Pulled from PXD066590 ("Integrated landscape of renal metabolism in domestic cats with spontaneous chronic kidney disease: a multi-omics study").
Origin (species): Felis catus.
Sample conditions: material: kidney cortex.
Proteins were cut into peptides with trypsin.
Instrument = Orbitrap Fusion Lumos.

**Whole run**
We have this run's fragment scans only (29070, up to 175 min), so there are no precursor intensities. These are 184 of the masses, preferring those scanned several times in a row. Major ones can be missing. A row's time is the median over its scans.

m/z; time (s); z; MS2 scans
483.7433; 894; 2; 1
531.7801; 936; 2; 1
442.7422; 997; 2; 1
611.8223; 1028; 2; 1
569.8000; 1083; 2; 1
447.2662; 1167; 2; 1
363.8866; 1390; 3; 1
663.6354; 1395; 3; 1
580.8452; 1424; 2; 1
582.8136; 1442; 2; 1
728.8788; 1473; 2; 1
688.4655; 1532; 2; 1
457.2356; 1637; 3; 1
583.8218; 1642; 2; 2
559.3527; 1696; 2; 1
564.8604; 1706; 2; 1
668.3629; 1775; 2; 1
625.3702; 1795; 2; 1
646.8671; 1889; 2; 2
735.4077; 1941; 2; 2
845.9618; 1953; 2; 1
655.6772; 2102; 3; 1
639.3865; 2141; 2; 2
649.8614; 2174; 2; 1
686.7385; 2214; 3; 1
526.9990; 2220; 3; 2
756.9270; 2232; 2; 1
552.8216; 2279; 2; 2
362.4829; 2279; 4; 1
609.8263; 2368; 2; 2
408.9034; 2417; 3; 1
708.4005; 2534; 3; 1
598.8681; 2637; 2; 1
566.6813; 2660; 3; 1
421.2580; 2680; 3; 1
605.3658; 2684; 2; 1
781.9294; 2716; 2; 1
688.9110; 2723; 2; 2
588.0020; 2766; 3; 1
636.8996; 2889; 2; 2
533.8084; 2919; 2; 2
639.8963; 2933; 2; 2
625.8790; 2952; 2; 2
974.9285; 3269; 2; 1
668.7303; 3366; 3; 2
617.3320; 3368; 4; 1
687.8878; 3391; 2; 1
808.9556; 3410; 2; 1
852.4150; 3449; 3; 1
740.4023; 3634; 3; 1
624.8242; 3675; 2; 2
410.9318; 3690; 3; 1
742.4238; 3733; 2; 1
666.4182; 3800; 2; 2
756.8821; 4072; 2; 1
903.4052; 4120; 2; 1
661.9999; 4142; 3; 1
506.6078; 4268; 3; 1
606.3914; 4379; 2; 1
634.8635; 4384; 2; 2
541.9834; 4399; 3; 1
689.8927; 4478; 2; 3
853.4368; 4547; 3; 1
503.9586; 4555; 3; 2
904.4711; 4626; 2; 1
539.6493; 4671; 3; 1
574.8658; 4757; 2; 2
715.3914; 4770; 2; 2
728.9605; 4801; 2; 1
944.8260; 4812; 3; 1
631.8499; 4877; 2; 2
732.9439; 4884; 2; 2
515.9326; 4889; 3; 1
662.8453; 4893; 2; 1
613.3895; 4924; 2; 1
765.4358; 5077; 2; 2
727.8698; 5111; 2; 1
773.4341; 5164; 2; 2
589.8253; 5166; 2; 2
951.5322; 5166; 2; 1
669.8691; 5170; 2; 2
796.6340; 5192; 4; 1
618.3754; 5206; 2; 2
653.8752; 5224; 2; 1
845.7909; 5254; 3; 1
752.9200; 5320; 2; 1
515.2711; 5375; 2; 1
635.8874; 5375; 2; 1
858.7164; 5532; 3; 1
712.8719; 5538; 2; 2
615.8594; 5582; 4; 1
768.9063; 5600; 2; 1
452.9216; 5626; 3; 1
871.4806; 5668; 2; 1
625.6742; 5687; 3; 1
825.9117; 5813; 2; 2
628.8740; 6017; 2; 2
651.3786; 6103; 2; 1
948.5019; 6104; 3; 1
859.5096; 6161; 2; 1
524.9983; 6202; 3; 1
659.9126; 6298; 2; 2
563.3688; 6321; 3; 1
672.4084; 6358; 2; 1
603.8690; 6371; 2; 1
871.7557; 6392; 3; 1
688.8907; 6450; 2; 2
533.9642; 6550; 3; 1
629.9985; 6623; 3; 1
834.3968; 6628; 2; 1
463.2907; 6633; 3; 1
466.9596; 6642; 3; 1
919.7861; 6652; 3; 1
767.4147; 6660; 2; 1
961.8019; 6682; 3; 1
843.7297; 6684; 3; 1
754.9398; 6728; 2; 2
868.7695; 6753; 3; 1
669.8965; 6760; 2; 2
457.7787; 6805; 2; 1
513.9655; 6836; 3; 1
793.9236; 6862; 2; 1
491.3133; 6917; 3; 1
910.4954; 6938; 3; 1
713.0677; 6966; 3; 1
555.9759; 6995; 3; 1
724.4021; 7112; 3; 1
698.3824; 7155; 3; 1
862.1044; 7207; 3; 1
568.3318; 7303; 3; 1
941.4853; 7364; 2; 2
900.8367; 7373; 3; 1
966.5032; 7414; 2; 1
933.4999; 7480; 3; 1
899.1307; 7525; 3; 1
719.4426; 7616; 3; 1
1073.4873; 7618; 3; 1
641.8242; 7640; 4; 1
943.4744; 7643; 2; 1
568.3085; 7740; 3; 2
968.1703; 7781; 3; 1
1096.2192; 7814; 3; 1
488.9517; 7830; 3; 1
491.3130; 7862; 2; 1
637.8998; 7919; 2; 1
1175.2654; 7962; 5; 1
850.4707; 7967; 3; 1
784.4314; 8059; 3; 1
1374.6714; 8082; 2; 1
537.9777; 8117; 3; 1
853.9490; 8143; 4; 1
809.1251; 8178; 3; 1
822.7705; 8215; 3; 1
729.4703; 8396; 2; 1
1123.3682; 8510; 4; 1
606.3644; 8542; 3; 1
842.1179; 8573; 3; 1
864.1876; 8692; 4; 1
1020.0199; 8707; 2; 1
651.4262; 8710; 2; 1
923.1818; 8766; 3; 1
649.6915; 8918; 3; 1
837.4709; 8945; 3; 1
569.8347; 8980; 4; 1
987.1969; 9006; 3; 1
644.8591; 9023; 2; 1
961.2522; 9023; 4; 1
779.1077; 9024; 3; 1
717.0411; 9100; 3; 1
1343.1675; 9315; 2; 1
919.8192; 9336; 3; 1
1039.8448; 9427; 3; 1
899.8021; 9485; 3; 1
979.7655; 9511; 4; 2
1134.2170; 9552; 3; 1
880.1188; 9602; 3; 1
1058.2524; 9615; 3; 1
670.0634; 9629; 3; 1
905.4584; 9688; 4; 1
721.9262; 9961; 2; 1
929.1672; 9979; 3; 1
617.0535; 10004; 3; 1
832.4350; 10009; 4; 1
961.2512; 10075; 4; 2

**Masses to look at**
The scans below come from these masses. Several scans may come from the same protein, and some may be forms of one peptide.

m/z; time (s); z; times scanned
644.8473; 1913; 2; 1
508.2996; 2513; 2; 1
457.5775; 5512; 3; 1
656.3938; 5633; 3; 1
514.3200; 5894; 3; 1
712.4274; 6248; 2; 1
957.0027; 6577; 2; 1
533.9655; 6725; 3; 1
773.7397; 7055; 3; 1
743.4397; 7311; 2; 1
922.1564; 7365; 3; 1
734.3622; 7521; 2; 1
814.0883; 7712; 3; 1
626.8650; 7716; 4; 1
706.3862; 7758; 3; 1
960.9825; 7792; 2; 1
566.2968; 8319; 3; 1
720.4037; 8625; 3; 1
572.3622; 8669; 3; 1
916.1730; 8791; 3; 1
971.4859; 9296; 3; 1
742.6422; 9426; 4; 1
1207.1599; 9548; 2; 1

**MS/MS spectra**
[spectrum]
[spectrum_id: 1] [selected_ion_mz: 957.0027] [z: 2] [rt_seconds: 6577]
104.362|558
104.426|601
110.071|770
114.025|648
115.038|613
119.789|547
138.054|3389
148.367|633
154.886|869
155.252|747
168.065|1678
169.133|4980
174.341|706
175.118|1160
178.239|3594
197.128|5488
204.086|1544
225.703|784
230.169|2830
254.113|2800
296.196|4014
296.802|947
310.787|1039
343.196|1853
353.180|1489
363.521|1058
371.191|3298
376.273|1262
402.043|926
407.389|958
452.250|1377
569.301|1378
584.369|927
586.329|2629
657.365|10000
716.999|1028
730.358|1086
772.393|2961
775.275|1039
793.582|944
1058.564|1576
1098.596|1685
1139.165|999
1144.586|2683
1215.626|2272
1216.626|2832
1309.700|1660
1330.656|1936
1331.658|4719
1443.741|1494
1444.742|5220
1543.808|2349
Peak identities: no ion series assigned
Putative peptide: unknown

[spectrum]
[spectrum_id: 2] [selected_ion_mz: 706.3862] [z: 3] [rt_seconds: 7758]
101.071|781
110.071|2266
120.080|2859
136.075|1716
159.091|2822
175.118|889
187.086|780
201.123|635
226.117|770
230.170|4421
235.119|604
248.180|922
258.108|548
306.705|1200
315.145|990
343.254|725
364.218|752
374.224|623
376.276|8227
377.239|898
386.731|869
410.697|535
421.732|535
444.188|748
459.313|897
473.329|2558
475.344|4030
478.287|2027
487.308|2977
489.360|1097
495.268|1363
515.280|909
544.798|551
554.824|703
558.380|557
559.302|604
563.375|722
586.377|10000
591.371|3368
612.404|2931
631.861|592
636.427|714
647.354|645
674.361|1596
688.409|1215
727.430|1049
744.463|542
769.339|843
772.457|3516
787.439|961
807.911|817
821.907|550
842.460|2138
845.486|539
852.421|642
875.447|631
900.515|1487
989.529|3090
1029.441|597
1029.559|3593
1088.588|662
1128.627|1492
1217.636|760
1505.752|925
Peak identities: 376.276 = y_1 +K[TMT6plex], 475.344 = y_2 +V, 612.404 = y_3 +H, 306.705 = y_3^2, 727.430 = y_4 +D, 364.218 = y_4^2, 842.460 = y_5 +D, 421.732 = y_5^2, 989.529 = y_6 +F, 495.268 = y_6^2, 1088.588 = y_7 +V, 544.798 = y_7^2, 1217.636 = y_8 +E, 374.224 = b_2 +[TMT6plex]-GS, 487.308 = b_3 +I, 586.377 = b_4 +V, 772.457 = b_5 +W, 900.515 = b_6 +Q, 1029.559 = b_7 +E, 1128.627 = b_8 +V, 1505.752 = b_11 +FDD, 821.907 = b_12^2 +H, 459.313 = a_3, 558.380 = a_4, 744.463 = a_5, 201.123 = int SI, 258.108 = int QE, 315.145 = int WQ, 444.188 = int WQE, 101.071 = imm. Q, 110.071 = imm. H, 120.080 = imm. F, 159.091 = imm. W, 230.170 = whole tag
Putative peptide: [TMT6plex]-GSIVWQEVFDDHVK[TMT6plex]
Posterior probability: 0.99
Source protein: Beta-hexosaminidase subunit beta (HEXB, P49614)

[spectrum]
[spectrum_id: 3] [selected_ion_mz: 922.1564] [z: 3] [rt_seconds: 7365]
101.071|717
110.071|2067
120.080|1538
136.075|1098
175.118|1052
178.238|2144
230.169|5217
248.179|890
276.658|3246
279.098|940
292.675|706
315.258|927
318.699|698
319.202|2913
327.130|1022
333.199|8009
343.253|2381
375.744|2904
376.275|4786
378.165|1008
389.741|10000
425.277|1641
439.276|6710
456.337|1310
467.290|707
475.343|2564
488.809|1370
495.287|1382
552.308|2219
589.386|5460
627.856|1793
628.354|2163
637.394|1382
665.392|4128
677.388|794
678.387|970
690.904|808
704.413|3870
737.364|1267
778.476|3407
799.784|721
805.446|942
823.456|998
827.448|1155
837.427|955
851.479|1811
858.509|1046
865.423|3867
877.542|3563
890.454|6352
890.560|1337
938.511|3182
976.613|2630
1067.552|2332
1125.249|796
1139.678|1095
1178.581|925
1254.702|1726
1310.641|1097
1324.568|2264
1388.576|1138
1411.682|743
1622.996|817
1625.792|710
Peak identities: 376.275 = y_1 +K[TMT6plex], 475.343 = y_2 +V, 589.386 = y_3 +N, 704.413 = y_4 +N[Deamidated], 851.479 = y_5 +F, 938.511 = y_6 +S, 1067.552 = y_7 +E, 1310.641 = y_9 +DQ, 1411.682 = y_10 +T, 1625.792 = y_12 +DV, 495.287 = b_3 +[TMT6plex]-GAH, 552.308 = b_4 +G, 276.658 = b_4^2, 665.392 = b_5 +I, 333.199 = b_5^2, 778.476 = b_6 +I, 389.741 = b_6^2, 877.542 = b_7 +V, 439.276 = b_7^2, 976.613 = b_8 +V, 488.809 = b_8^2, 1139.678 = b_9 +Y, 1254.702 = b_10 +D, 627.856 = b_10^2, 677.388 = b_11^2 +V, 1178.581 = y_8-NH3, 467.290 = a_3, 637.394 = a_5, 279.098 = int YD, 378.165 = int VYD, 101.071 = imm. Q, 110.071 = imm. H, 120.080 = imm. F, 136.075 = imm. Y, 230.169 = whole tag, 628.354 = b_10^2 iso1
Putative peptide: [TMT6plex]-GAHGIIVVYDVTDQESFN[Deamidated]NVK[TMT6plex]
Posterior probability: 0.98
Source protein: small monomeric GTPase (RAB1A, A0ABI7ZMN3)

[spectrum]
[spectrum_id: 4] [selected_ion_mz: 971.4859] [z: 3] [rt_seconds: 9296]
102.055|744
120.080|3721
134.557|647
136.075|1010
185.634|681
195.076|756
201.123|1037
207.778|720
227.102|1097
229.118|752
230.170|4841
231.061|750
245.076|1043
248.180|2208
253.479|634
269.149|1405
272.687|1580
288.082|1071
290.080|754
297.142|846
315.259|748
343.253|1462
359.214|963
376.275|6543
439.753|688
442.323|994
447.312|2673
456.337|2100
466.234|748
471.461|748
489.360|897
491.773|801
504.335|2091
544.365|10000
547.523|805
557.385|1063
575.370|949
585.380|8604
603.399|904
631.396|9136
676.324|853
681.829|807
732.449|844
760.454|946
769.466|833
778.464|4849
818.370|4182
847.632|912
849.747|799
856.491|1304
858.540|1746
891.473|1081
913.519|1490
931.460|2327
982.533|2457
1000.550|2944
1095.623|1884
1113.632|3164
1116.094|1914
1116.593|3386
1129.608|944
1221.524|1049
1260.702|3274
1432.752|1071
Peak identities: 376.275 = y_1 +K[TMT6plex], 447.312 = y_2 +A, 544.365 = y_3 +P, 272.687 = y_3^2, 631.396 = y_4 +S, 778.464 = y_5 +F, 343.253 = b_1 +[TMT6plex]-L, 456.337 = b_2 +L, 585.380 = b_3 +E, 769.466 = b_5 +PS, 856.491 = b_6 +S, 913.519 = b_7 +G, 1000.550 = b_8 +S, 1113.632 = b_9 +L, 1260.702 = b_10 +F, 1432.752 = b_12 +GD, 760.454 = y_5-H2O, 818.370 = y_13-NH3^2, 982.533 = b_8-H2O, 1095.623 = b_9-H2O, 315.259 = a_1, 557.385 = a_3, 201.123 = int SL, 227.102 = int EP, 229.118 = int DL, 231.061 = int DD, 245.076 = int DE, 288.082 = int GDD, 102.055 = imm. E, 120.080 = imm. F, 230.170 = whole tag
Putative peptide: [TMT6plex]-LLEPSSGSLFGDDEDDDLFSPAK[TMT6plex]
Posterior probability: 0.99
Source protein: FAM21/CAPZIP domain-containing protein (LOC101096765, A0ABI7WTT3)

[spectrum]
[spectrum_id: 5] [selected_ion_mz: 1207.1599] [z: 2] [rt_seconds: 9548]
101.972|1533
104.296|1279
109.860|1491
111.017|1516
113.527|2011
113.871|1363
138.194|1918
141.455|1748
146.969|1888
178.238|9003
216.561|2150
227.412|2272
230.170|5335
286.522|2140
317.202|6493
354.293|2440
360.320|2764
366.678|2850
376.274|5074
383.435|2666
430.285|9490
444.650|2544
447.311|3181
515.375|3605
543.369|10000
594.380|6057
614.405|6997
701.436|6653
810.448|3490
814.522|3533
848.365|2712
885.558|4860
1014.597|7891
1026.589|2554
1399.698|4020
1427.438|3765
Peak identities: 376.274 = y_1 +K[TMT6plex], 447.311 = y_2 +A, 594.380 = y_3 +F, 810.448 = y_5 +TD, 1399.698 = y_10, 317.202 = b_1 +[TMT6plex]-S, 430.285 = b_2 +L, 543.369 = b_3 +L, 614.405 = b_4 +A, 701.436 = b_5 +S, 814.522 = b_6 +L, 885.558 = b_7 +A, 1014.597 = b_8 +E, 515.375 = a_3, 230.170 = whole tag
Putative peptide: [TMT6plex]-SLLASLAEPDFVMTDFAK[TMT6plex]
Posterior probability: 0.99
Source protein: Ubiquitin-like modifier-activating enzyme 1 (UBA1, A0ABI7WAR7)

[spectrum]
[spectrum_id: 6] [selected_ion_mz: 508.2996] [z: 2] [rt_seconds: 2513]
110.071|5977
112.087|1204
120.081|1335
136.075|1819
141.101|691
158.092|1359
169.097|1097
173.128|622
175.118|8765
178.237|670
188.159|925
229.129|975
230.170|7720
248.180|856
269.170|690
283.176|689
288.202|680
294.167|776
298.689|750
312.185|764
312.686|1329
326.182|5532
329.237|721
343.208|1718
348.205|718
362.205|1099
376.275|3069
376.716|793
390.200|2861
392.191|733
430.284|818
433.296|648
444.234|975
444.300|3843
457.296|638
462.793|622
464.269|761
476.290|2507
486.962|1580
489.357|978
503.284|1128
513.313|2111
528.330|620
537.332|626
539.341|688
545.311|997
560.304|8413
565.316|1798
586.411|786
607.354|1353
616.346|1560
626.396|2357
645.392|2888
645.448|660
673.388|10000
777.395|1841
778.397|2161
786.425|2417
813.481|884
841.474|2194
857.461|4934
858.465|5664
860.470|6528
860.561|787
Peak identities: 175.118 = y_1 +R, 343.208 = y_3 +PA, 513.313 = y_5 +GI, 626.396 = y_6 +L, 390.200 = b_1 +[TMT6plex]-C[Carbamidomethyl], 503.284 = b_2 +L, 560.304 = b_3 +G, 673.388 = b_4 +I, 841.474 = b_6 +PA, 158.092 = y_1-NH3, 229.129 = y_2-NH3, 326.182 = y_3-NH3, 362.205 = a_1, 645.392 = a_4, 813.481 = a_6, 112.087 = imm. R-NH3, 230.170 = whole tag
Putative peptide: [TMT6plex]-C[Carbamidomethyl]LGIPAR
Posterior probability: 0.95
Source protein: Transglutaminase-like domain-containing protein (F13A1, A0ABI7ZRT8)

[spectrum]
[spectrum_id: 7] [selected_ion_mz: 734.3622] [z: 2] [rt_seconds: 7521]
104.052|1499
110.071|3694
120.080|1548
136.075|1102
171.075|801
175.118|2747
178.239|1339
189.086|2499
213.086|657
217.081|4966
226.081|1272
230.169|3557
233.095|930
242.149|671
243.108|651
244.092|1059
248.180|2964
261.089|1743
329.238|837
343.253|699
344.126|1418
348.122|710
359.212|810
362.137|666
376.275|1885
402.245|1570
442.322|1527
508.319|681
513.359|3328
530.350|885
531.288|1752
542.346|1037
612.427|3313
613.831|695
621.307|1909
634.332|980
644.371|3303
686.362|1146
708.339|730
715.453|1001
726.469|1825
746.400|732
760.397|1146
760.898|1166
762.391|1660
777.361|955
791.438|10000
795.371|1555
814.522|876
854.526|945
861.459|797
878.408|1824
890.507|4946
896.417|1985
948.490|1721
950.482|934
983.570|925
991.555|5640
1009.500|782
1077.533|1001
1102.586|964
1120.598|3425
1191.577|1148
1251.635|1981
Peak identities: 175.118 = y_1 +R, 402.245 = y_3 +NL, 531.288 = y_4 +E, 644.371 = y_5 +L, 791.438 = y_6 +F, 890.507 = y_7 +V, 991.555 = y_8 +T, 1120.598 = y_9 +E, 1251.635 = y_10 +M, 217.081 = b_2 +SE, 348.122 = b_3 +M, 1102.586 = y_9-H2O, 189.086 = a_2, 226.081 = int EN-H2O, 233.095 = int EM-CO, 244.092 = int EN, 261.089 = int EM, 344.126 = int MET-H2O, 362.137 = int MET, 104.052 = imm. M, 120.080 = imm. F
Putative peptide: SEMETVFLENLR
Posterior probability: 0.99
Source protein: Hydroxypyruvate isomerase (putative) (HYI, A0ABI8AF89)

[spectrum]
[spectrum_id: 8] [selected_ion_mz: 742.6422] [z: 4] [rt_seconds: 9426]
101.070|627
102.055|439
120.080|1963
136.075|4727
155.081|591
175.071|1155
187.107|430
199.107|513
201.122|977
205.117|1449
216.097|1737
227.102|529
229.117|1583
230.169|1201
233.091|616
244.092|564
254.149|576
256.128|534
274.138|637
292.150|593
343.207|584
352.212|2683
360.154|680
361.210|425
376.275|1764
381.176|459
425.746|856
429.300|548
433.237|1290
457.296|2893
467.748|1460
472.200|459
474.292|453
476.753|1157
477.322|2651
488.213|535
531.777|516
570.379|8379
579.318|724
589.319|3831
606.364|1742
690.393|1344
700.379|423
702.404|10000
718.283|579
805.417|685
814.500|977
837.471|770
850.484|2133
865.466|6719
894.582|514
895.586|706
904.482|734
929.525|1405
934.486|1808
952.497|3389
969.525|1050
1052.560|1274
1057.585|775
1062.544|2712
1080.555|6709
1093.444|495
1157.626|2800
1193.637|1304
Peak identities: 376.275 = y_1 +K[TMT6plex], 477.322 = y_2 +T, 606.364 = y_3 +E, 352.212 = y_4^2 +P, 850.484 = y_5 +F, 425.746 = y_5^2, 457.296 = b_2 +[TMT6plex]-NI, 570.379 = b_3 +I, 814.500 = b_5 +PF, 929.525 = b_6 +D, 1057.585 = b_7 +Q, 343.207 = y_4-H2O^2, 429.300 = a_2, 360.154 = int PFD, 472.200 = int EDLN, 488.213 = int PFDQ, 101.070 = imm. Q, 102.055 = imm. E, 120.080 = imm. F, 230.169 = whole tag
Putative peptide: [TMT6plex]-NIIPFDQM[Oxidation]TIEDLNEVFPETK[TMT6plex]
Posterior probability: 0.99
Source protein: ATP synthase peripheral stalk subunit d, mitochondrial (ATP5PD, A0ABI8AL43)

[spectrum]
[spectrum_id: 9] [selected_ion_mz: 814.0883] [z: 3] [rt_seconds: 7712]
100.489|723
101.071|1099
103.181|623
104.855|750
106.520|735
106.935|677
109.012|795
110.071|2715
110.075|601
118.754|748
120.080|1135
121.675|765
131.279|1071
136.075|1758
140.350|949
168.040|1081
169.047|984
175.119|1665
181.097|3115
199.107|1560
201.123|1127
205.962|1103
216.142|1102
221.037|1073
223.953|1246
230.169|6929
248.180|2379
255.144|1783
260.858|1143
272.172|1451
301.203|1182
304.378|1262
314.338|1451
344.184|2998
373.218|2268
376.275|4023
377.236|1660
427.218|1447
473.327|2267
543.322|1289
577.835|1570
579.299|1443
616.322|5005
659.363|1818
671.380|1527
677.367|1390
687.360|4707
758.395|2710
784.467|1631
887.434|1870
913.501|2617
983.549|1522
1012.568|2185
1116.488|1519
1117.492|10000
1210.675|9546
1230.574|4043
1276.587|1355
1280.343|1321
Peak identities: 175.119 = y_1 +R, 272.172 = y_2 +P, 373.218 = y_3 +T, 543.322 = y_5 +GL, 671.380 = y_6 +Q, 784.467 = y_7 +L, 913.501 = y_8 +E, 1012.568 = y_9 +V, 1210.675 = y_11 +PT, 616.322 = b_4, 687.360 = b_5 +A, 758.395 = b_6 +A, 887.434 = b_7 +E, 1117.492 = b_9 +DD, 1230.574 = b_10 +L, 255.144 = y_2-NH3, 659.363 = a_5, 181.097 = int PT-H2O, 199.107 = int PT, 201.123 = int TV, 427.218 = int DLPT, 101.071 = imm. Q, 230.169 = whole tag
Putative peptide: [TMT6plex]-NASNAAEDDLPTVELQGLTPR
Posterior probability: 0.99
Source protein: Transglutaminase-like domain-containing protein (F13A1, A0ABI7ZRT8)

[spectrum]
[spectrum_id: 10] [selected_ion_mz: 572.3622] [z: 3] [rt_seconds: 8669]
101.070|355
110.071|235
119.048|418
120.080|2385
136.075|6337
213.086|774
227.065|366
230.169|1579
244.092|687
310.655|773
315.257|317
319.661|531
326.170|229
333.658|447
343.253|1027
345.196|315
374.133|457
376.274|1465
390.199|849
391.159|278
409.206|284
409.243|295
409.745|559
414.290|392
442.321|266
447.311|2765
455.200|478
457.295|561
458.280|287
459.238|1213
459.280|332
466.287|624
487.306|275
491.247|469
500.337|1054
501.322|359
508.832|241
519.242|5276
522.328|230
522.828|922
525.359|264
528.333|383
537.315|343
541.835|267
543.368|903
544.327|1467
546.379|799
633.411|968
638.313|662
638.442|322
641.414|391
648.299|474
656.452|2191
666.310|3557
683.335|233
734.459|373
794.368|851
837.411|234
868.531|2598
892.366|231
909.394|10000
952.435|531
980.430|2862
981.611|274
Peak identities: 376.274 = y_1 +K[TMT6plex], 447.311 = y_2 +A, 546.379 = y_3 +V, 633.411 = y_4 +S, 734.459 = y_5 +T, 458.280 = y_11^3, 343.253 = b_1 +[TMT6plex]-L, 442.321 = b_2 +V, 543.368 = b_3 +T, 656.452 = b_4 +L, 868.531 = b_6 +PD, 981.611 = b_7 +I, 525.359 = b_3-H2O, 638.442 = b_4-H2O, 315.257 = a_1, 326.170 = int LPD, 230.169 = whole tag
Putative peptide: [TMT6plex]-LVTLPDITSVAK[TMT6plex]
Posterior probability: 0.99
Source protein: L-serine deaminase (SDSL, A0ABI7XTK5)

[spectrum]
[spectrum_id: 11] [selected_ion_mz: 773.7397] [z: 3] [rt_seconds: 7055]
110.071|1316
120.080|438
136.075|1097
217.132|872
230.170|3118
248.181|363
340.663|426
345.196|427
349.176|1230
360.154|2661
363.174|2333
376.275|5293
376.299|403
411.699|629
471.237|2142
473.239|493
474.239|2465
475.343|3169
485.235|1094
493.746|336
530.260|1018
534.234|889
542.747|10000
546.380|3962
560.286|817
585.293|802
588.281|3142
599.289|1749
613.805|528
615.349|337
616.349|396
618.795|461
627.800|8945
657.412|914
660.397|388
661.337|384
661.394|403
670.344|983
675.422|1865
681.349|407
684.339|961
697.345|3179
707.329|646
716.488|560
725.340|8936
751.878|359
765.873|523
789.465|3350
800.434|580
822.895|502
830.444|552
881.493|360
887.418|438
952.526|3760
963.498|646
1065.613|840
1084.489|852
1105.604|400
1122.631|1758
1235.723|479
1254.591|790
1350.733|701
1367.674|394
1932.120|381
Peak identities: 376.275 = y_1 +K[TMT6plex], 475.343 = y_2 +V, 546.380 = y_3 +A, 675.422 = y_4 +E, 789.465 = y_5 +N, 952.526 = y_6 +Y, 1065.613 = y_7 +L, 1122.631 = y_8 +G, 1235.723 = y_9 +L, 1350.733 = y_10 +D, 474.239 = b_2 +[TMT6plex]-ED, 588.281 = b_3 +N, 725.340 = b_4 +H, 363.174 = b_4^2, 411.699 = b_5^2 +P, 485.235 = b_6^2 +F, 1084.489 = b_7 +D, 542.747 = b_7^2, 599.289 = b_8^2 +L, 1254.591 = b_9 +G, 627.800 = b_9^2, 1367.674 = b_10 +L, 684.339 = b_10^2, 765.873 = b_11^2 +Y, 822.895 = b_12^2 +N, 887.418 = b_13^2 +E, 657.412 = y_4-H2O, 1105.604 = y_8-NH3, 707.329 = b_4-H2O, 534.234 = b_7-NH3^2, 618.795 = b_9-H2O^2, 560.286 = a_3, 697.345 = a_4, 360.154 = int PFD, 473.239 = int PFDL, 530.260 = int PFDLG, 110.071 = imm. H, 120.080 = imm. F, 136.075 = imm. Y, 230.170 = whole tag
Putative peptide: [TMT6plex]-EDNHPFDLGLYNEAVK[TMT6plex]
Posterior probability: 0.98
Source protein: Replication protein A3 (RPA3, A0ABI7WGD0)

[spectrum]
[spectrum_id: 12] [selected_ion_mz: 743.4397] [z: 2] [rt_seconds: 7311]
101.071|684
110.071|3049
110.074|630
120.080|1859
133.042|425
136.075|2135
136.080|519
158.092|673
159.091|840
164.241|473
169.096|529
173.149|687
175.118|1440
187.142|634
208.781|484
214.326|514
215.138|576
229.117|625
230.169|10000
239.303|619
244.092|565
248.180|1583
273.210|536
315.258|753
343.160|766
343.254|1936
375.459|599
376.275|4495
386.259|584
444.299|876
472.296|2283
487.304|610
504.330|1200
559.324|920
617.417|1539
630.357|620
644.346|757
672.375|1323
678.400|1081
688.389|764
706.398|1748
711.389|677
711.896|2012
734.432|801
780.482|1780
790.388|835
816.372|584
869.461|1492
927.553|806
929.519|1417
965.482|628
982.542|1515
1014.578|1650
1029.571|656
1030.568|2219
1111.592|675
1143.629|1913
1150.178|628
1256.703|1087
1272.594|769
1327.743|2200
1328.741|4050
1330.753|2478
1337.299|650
Peak identities: 376.275 = y_1 +K[TMT6plex], 504.330 = y_2 +Q, 617.417 = y_3 +L, 780.482 = y_4 +Y, 927.553 = y_5 +F, 1014.578 = y_6 +S, 1143.629 = y_7 +E, 343.254 = b_1 +[TMT6plex]-L, 472.296 = b_2 +E, 559.324 = b_3 +S, 706.398 = b_4 +F, 869.461 = b_5 +Y, 982.542 = b_6 +L, 487.304 = y_2-NH3, 688.389 = b_4-H2O, 315.258 = a_1, 444.299 = a_2, 678.400 = a_4, 734.432 = p-H2O^2, 101.071 = imm. Q, 120.080 = imm. F, 136.075 = imm. Y, 230.169 = whole tag
Putative peptide: [TMT6plex]-LESFYLQK[TMT6plex]
Posterior probability: 0.99
Source protein: Beta-hexosaminidase subunit beta (HEXB, P49614)

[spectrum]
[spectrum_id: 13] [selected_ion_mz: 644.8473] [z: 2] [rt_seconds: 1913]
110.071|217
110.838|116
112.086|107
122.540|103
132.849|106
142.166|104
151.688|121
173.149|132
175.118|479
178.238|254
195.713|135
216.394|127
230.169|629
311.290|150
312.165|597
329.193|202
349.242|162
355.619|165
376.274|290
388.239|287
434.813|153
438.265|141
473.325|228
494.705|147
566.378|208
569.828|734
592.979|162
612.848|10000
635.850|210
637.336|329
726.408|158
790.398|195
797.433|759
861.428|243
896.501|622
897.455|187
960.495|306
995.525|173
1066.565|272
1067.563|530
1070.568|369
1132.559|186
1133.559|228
Peak identities: 175.118 = y_1 +R, 329.193 = y_3 +PG, 790.398 = b_6, 861.428 = b_7 +A, 960.495 = b_8 +V, 312.165 = y_3-NH3, 797.433 = b_7-CH4SO, 896.501 = b_8-CH4SO, 388.239 = a_2, 612.848 = p-CH4SO^2, 635.850 = p-H2O^2, 112.086 = imm. R-NH3, 230.169 = whole tag
Putative peptide: [TMT6plex]-GEM[Oxidation]GLGAVPGR
Posterior probability: 0.90
Source protein: Hydroxypyruvate isomerase (putative) (HYI, A0ABI8AF89)

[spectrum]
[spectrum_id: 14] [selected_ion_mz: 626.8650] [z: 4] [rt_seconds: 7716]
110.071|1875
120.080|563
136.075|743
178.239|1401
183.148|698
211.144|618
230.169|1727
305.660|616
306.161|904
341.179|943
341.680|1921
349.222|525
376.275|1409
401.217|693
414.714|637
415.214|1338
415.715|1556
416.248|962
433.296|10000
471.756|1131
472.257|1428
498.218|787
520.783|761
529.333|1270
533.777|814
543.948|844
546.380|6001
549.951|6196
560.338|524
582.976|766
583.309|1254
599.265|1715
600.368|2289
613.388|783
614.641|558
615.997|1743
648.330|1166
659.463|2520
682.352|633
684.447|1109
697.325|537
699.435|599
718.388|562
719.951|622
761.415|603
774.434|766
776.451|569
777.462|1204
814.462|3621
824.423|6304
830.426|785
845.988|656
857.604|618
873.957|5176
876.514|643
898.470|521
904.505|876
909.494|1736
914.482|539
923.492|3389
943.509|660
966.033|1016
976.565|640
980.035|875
Peak identities: 376.275 = y_1 +K[TMT6plex], 433.296 = y_2 +G, 546.380 = y_3 +L, 659.463 = y_4 +L, 857.604 = y_6 +VV, 613.388 = y_9^2 +RPD, 719.951 = y_11^2 +NV, 777.462 = y_12^2 +D, 845.988 = y_13^2 +H, 416.248 = b_1 +[TMT6plex]-W, 529.333 = b_2 +L, 600.368 = b_3 +A, 699.435 = b_4 +V, 814.462 = b_5 +D, 533.777 = b_7^2 +HD, 718.388 = b_10^2 +NVR, 824.423 = b_12^2 +PD, 549.951 = b_12^3, 873.957 = b_13^2 +V, 582.976 = b_13^3, 923.492 = b_14^2 +V, 615.997 = b_14^3, 980.035 = b_15^2 +L, 914.482 = b_14-H2O^2, 110.071 = imm. H, 230.169 = whole tag, 583.309 = b_13^3 iso1
Putative peptide: [TMT6plex]-WLAVDHDNVRPDVVLLGK[TMT6plex]
Posterior probability: 0.99
Source protein: Ornithine aminotransferase (OAT, A0ABI7WPF8)

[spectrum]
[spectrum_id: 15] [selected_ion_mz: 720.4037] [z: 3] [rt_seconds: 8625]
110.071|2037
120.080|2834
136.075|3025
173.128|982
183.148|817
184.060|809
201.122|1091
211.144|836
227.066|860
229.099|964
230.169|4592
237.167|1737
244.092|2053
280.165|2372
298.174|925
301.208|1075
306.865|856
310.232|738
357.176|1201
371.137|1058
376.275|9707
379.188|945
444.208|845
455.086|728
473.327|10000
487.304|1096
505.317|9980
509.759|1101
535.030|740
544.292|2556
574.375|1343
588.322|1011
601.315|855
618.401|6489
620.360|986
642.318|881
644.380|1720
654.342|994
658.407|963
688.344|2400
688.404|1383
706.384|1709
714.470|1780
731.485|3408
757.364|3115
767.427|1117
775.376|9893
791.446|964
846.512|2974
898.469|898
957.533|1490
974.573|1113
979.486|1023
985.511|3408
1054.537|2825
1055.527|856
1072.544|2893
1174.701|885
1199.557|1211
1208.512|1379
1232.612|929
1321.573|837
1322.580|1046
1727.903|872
Peak identities: 376.275 = y_1 +K[TMT6plex], 505.317 = y_2 +E, 618.401 = y_3 +I, 731.485 = y_4 +L, 846.512 = y_5 +D, 974.573 = y_6 +Q, 301.208 = b_1 +[TMT6plex]-A, 544.292 = b_3 +QD, 601.315 = b_4 +G, 688.344 = b_5 +S, 775.376 = b_6 +S, 985.511 = b_8 +PL, 1072.544 = b_9 +S, 487.304 = y_2-H2O, 757.364 = b_6-H2O, 1054.537 = b_9-H2O, 1055.527 = b_9-NH3, 173.128 = int LS-CO, 183.148 = int PL-CO, 201.122 = int LS, 211.144 = int PL, 244.092 = int QD, 280.165 = int SPL-H2O, 298.174 = int SPL, 357.176 = int LQD, 444.208 = int SLQD, 654.342 = int PLSLQD, 230.169 = whole tag
Putative peptide: [TMT6plex]-AQDGSSPLSLQDLIEK[TMT6plex]
Posterior probability: 0.99
Source protein: Protein transport protein Sec31A (SEC31A, A0ABI7YAX8)

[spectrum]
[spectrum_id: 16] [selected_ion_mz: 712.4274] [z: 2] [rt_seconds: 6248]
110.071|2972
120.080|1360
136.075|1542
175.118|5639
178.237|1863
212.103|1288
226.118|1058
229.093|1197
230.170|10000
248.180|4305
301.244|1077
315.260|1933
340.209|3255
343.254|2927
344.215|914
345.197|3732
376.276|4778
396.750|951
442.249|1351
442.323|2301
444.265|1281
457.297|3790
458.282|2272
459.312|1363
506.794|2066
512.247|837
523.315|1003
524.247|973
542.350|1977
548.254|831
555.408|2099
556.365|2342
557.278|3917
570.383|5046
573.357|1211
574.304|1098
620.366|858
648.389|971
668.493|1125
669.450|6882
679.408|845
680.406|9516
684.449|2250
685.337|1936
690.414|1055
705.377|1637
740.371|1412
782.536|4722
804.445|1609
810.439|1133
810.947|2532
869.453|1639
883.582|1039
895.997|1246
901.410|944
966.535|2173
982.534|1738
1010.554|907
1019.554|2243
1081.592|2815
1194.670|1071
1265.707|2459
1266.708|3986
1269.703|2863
Peak identities: 175.118 = y_1 +R, 869.453 = y_8, 982.534 = y_9 +L, 1081.592 = y_10 +V, 343.254 = b_1 +[TMT6plex]-L, 442.323 = b_2 +V, 555.408 = b_3 +L, 668.493 = b_4 +I, 782.536 = b_5 +N, 883.582 = b_6 +T, 524.247 = y_5-NH3, 315.260 = a_1, 230.170 = whole tag
Putative peptide: [TMT6plex]-LVLINTPPGDR
Posterior probability: 0.99
Source protein: Hydroxypyruvate isomerase (putative) (HYI, A0ABI8AF89)

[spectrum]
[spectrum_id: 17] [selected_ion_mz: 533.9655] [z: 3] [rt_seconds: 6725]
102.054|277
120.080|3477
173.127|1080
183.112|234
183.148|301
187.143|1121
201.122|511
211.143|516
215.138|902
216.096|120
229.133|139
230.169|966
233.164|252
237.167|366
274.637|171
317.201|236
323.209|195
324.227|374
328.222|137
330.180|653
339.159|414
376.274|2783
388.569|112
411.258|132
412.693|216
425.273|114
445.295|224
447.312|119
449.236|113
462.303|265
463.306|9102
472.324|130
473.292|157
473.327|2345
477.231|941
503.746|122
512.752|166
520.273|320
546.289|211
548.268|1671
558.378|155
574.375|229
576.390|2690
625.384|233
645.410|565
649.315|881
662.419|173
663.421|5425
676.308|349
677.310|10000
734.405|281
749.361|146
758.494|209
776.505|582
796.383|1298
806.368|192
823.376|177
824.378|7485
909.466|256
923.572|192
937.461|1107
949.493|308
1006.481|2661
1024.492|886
Peak identities: 376.274 = y_1 +K[TMT6plex], 463.306 = y_2 +S, 576.390 = y_3 +L, 663.421 = y_4 +S, 776.505 = y_5 +L, 923.572 = y_6 +F, 317.201 = b_1 +[TMT6plex]-S, 477.231 = b_2 +C[Carbamidomethyl], 548.268 = b_3 +A, 677.310 = b_4 +E, 824.378 = b_5 +F, 937.461 = b_6 +L, 1024.492 = b_7 +S, 445.295 = y_2-H2O, 558.378 = y_3-H2O, 645.410 = y_4-H2O, 323.209 = y_4-H2O^2, 758.494 = y_5-H2O, 806.368 = b_5-H2O, 1006.481 = b_7-H2O, 449.236 = a_2, 520.273 = a_3, 649.315 = a_4, 796.383 = a_5, 909.466 = a_6, 173.127 = int LS-CO, 183.112 = int LS-H2O, 201.122 = int LS, 102.054 = imm. E, 120.080 = imm. F, 230.169 = whole tag
Putative peptide: [TMT6plex]-SC[Carbamidomethyl]AEFLSLSK[TMT6plex]
Posterior probability: 0.99
Source protein: ATP synthase peripheral stalk subunit d, mitochondrial (ATP5PD, A0ABI8AL43)

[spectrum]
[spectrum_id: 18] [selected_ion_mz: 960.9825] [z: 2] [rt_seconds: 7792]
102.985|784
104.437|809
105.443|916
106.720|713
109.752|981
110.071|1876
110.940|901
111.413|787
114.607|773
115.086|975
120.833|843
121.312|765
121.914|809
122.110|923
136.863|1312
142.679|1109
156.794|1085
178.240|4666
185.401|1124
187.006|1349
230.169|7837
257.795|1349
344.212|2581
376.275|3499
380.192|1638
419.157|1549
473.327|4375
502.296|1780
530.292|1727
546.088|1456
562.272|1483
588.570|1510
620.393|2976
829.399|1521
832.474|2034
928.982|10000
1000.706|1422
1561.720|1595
Peak identities: 376.275 = y_1 +K[TMT6plex], 473.327 = y_2 +P, 620.393 = y_3 +F, 832.474 = y_5 +PD, 344.212 = b_1 +[TMT6plex]-N, 530.292 = b_2 +W, 829.399 = b_5 +PSD, 502.296 = a_2, 230.169 = whole tag
Putative peptide: [TMT6plex]-NWPSDEMPDFPK[TMT6plex]
Posterior probability: 0.99
Source protein: Rho GTPase activating protein 1 (ARHGAP1, A0ABI7XR39)

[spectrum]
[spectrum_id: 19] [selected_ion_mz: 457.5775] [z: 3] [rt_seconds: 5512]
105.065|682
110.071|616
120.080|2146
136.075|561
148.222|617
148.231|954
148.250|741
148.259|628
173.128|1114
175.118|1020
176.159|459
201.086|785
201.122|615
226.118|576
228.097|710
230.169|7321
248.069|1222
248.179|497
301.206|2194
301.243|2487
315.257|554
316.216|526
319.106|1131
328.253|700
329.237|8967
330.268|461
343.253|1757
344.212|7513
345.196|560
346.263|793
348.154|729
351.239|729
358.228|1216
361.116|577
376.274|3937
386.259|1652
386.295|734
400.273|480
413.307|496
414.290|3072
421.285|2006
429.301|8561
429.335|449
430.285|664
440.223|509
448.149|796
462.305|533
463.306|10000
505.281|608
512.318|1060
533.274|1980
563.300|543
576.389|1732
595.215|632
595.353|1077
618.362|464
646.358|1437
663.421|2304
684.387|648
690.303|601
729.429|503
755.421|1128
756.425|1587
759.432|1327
Compared with scan 17, this peptide measures about 229.16 Da lighter. Shared peaks include scan 17's y_1, y_2, y_3 and y_4. Moved by the same mass: that scan's b_2 to 248.069, b_3 to 319.106, b_4 to 448.149, b_5 to 595.215.
Peak identities: 376.274 = y_1 +K[TMT6plex], 463.306 = y_2 +S, 576.389 = y_3 +L, 663.421 = y_4 +S, 248.069 = b_2 +SC[Carbamidomethyl], 319.106 = b_3 +A, 448.149 = b_4 +E, 595.215 = b_5 +F, 348.154 = int AEF, 361.116 = int C[Carbamidomethyl]AE, 120.080 = imm. F, 230.169 = whole tag
Putative peptide: SC[Carbamidomethyl]AEFLSLSK[TMT6plex]
Posterior probability: 0.99
Source protein: ATP synthase peripheral stalk subunit d, mitochondrial (ATP5PD, A0ABI8AL43)

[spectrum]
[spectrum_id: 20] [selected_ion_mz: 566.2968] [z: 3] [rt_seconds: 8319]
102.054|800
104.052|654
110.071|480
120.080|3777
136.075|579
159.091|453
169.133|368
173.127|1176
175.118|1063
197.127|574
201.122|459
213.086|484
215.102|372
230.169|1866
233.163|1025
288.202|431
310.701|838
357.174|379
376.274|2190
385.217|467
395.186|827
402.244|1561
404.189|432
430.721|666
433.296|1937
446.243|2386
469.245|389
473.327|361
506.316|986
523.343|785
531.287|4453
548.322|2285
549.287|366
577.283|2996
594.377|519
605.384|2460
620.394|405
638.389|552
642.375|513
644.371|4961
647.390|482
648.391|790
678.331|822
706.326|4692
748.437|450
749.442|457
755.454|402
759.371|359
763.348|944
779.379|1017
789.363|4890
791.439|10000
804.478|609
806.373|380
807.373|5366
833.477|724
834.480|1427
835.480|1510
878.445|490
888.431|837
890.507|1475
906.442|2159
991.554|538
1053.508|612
Compared with scan 7, the neutral mass is about 229.16 Da heavier. Shared peaks include that scan's y_1, y_3, y_4, y_5, y_6, y_7 and y_8. Shifted by that mass: scan 7's b_2 to 446.243, b_3 to 577.283.
Peak identities: 175.118 = y_1 +R, 288.202 = y_2 +L, 402.244 = y_3 +N, 531.287 = y_4 +E, 644.371 = y_5 +L, 791.439 = y_6 +F, 890.507 = y_7 +V, 991.554 = y_8 +T, 446.243 = b_2 +[TMT6plex]-SE, 577.283 = b_3 +M, 706.326 = b_4 +E, 807.373 = b_5 +T, 906.442 = b_6 +V, 1053.508 = b_7 +F, 385.217 = y_3-NH3, 789.363 = b_5-H2O, 888.431 = b_6-H2O, 549.287 = a_3, 678.331 = a_4, 779.379 = a_5, 878.445 = a_6, 173.127 = int TV-CO, 201.122 = int TV, 357.174 = int LEN, 102.054 = imm. E, 104.052 = imm. M, 120.080 = imm. F, 230.169 = whole tag
Putative peptide: [TMT6plex]-SEMETVFLENLR
Posterior probability: 0.99
Source protein: Hydroxypyruvate isomerase (putative) (HYI, A0ABI8AF89)
Likely co-fragmented peptide: [TMT6plex]-YIVPMITVDGK[TMT6plex] (3+), giving 376.274 = y_1, 433.296 = y_2, 506.316 = b_2, 548.322 = y_3, 605.384 = b_3, 647.390 = y_4, 748.437 = y_5, 833.477 = b_5

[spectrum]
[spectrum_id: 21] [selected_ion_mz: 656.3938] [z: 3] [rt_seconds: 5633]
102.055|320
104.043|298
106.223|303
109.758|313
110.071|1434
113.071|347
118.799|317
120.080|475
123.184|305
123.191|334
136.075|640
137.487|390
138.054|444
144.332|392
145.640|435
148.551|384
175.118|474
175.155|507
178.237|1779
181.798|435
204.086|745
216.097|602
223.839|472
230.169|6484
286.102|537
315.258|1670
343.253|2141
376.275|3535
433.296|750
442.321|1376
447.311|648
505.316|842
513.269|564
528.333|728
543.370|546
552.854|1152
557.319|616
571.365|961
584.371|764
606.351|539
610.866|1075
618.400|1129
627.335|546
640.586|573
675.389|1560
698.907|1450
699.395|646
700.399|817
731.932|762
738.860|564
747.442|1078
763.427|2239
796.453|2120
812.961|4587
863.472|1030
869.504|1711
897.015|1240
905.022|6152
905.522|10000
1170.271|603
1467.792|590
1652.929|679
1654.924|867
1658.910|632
Peak identities: 376.275 = y_1 +K[TMT6plex], 505.316 = y_2 +E, 618.400 = y_3 +L, 747.442 = y_4 +E, 552.854 = y_5^2 +K[TMT6plex], 698.907 = y_7^2 +YE, 763.427 = y_8^2 +E, 812.961 = y_9^2 +V, 343.253 = b_1 +[TMT6plex]-I, 442.321 = b_2 +V, 571.365 = b_3 +E, 863.472 = b_5 +YE, 610.866 = b_6^2 +K[TMT6plex], 675.389 = b_7^2 +E, 731.932 = b_8^2 +L, 796.453 = b_9^2 +E, 315.258 = a_1, 543.370 = a_3, 102.055 = imm. E, 136.075 = imm. Y, 230.169 = whole tag
Putative peptide: [TMT6plex]-IVEYEK[TMT6plex]ELEK[TMT6plex]
Posterior probability: 0.99
Source protein: ATP synthase peripheral stalk subunit d, mitochondrial (ATP5PD, A0ABI8AL43)

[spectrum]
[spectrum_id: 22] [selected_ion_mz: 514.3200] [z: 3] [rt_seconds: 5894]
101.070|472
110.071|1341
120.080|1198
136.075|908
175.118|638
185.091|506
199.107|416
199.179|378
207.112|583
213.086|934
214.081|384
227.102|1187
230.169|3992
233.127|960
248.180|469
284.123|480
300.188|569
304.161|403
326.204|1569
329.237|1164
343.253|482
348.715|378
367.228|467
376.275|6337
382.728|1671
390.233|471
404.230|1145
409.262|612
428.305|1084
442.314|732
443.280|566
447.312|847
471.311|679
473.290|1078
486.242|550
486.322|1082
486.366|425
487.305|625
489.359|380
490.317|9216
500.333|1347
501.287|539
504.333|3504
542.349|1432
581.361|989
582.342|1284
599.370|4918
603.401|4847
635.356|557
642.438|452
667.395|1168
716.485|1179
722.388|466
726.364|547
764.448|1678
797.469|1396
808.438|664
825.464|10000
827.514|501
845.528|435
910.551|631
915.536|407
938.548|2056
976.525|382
Peak identities: 376.275 = y_1 +K[TMT6plex], 490.317 = y_2 +N, 603.401 = y_3 +L, 716.485 = y_4 +I, 845.528 = y_5 +E, 329.237 = b_1 +[TMT6plex]-V, 428.305 = b_2 +V, 542.349 = b_3 +N, 599.370 = b_4 +G, 825.464 = b_6 +PE, 938.548 = b_7 +I, 473.290 = y_2-NH3, 827.514 = y_5-H2O, 581.361 = b_4-H2O, 582.342 = b_4-NH3, 808.438 = b_6-NH3, 797.469 = a_6, 910.551 = a_7, 199.107 = int PE-CO, 227.102 = int PE, 284.123 = int GPE, 230.169 = whole tag
Putative peptide: [TMT6plex]-VVNGPEILNK[TMT6plex]
Posterior probability: 0.99
Source protein: Vesicle-fusing ATPase (NSF, A0ABI7Y1H0)

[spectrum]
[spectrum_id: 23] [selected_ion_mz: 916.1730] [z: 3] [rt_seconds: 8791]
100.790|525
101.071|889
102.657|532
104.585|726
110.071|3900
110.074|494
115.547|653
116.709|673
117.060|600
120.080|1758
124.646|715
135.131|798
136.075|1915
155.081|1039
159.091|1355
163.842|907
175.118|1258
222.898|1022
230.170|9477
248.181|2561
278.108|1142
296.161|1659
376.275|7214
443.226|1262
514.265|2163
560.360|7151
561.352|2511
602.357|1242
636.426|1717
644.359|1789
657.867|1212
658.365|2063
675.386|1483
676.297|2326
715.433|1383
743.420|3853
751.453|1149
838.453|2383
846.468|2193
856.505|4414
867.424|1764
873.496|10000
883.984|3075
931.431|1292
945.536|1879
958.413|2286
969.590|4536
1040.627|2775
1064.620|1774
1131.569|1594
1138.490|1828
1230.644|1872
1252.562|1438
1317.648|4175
Peak identities: 376.275 = y_1 +K[TMT6plex], 560.360 = y_3 +PS, 675.386 = y_4 +D, 838.453 = y_5 +Y, 1064.620 = y_7 +IL, 1230.644 = y_22^2, 644.359 = b_5, 743.420 = b_6 +V, 856.505 = b_7 +L, 969.590 = b_8 +I, 1040.627 = b_9 +A, 658.365 = y_4-NH3, 715.433 = a_6, 136.075 = imm. Y, 230.170 = whole tag
Putative peptide: [TMT6plex]-GNVSGVLIAGGEN[Deamidated]GNIILYDPSK[TMT6plex]
Posterior probability: 0.80
Alternatives: [TMT6plex]-GNVSGVLIAGGENGN[Deamidated]IILYDPSK[TMT6plex] [0.10]
Source protein: Protein transport protein Sec31A (SEC31A, A0ABI7YAX8)

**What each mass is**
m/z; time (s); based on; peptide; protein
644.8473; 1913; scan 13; [TMT6plex]-GEM[Oxidation]GLGAVPGR; HYI
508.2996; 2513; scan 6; [TMT6plex]-C[Carbamidomethyl]LGIPAR; F13A1
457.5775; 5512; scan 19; SC[Carbamidomethyl]AEFLSLSK[TMT6plex]; ATP5PD
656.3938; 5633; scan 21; [TMT6plex]-IVEYEK[TMT6plex]ELEK[TMT6plex]; ATP5PD
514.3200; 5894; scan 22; [TMT6plex]-VVNGPEILNK[TMT6plex]; NSF
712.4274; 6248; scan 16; [TMT6plex]-LVLINTPPGDR; HYI
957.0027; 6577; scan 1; unknown; -
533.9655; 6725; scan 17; [TMT6plex]-SC[Carbamidomethyl]AEFLSLSK[TMT6plex]; ATP5PD
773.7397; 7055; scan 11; [TMT6plex]-EDNHPFDLGLYNEAVK[TMT6plex]; RPA3
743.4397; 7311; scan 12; [TMT6plex]-LESFYLQK[TMT6plex]; HEXB
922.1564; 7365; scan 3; [TMT6plex]-GAHGIIVVYDVTDQESFN[Deamidated]NVK[TMT6plex]; RAB1A
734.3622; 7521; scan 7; SEMETVFLENLR; HYI
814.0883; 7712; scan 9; [TMT6plex]-NASNAAEDDLPTVELQGLTPR; F13A1
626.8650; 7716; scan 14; [TMT6plex]-WLAVDHDNVRPDVVLLGK[TMT6plex]; OAT
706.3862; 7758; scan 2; [TMT6plex]-GSIVWQEVFDDHVK[TMT6plex]; HEXB
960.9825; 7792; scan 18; [TMT6plex]-NWPSDEMPDFPK[TMT6plex]; ARHGAP1
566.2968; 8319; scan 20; [TMT6plex]-SEMETVFLENLR; HYI
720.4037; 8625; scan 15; [TMT6plex]-AQDGSSPLSLQDLIEK[TMT6plex]; SEC31A
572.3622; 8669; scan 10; [TMT6plex]-LVTLPDITSVAK[TMT6plex]; SDSL
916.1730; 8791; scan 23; [TMT6plex]-GNVSGVLIAGGEN[Deamidated]GNIILYDPSK[TMT6plex] (uncertain); SEC31A
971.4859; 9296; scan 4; [TMT6plex]-LLEPSSGSLFGDDEDDDLFSPAK[TMT6plex]; FAM21/CAPZIP domain-containing protein (A0ABI7WTT3)
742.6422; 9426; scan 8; [TMT6plex]-NIIPFDQM[Oxidation]TIEDLNEVFPETK[TMT6plex]; ATP5PD
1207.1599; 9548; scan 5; [TMT6plex]-SLLASLAEPDFVMTDFAK[TMT6plex]; UBA1

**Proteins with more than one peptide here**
- Scans 2 and 12: 2 peptides of Beta-hexosaminidase subunit beta (HEXB, P49614). These scans cover residues 357-364 and 375-388 of its 531 residues.
- Scans 6 and 9: 2 peptides of Transglutaminase-like domain-containing protein (F13A1, A0ABI7ZRT8). These scans cover residues 18-38 and 328-334 of its 732 residues.
- Scans 7, 13, 16 and 20: 3 peptides of Hydroxypyruvate isomerase (putative) (HYI, A0ABI8AF89). These scans cover residues 59-69, 72-82 and 209-220 of its 363 residues.
- Scans 8, 17, 19 and 21: 3 peptides of ATP synthase peripheral stalk subunit d, mitochondrial (ATP5PD, A0ABI8AL43). These scans cover residues 130-139, 142-151 and 154-174 of its 191 residues.
- Scans 15 and 23: 2 peptides of Protein transport protein Sec31A (SEC31A, A0ABI7YAX8). These scans cover residues 83-105 and 708-723 of its 1234 residues.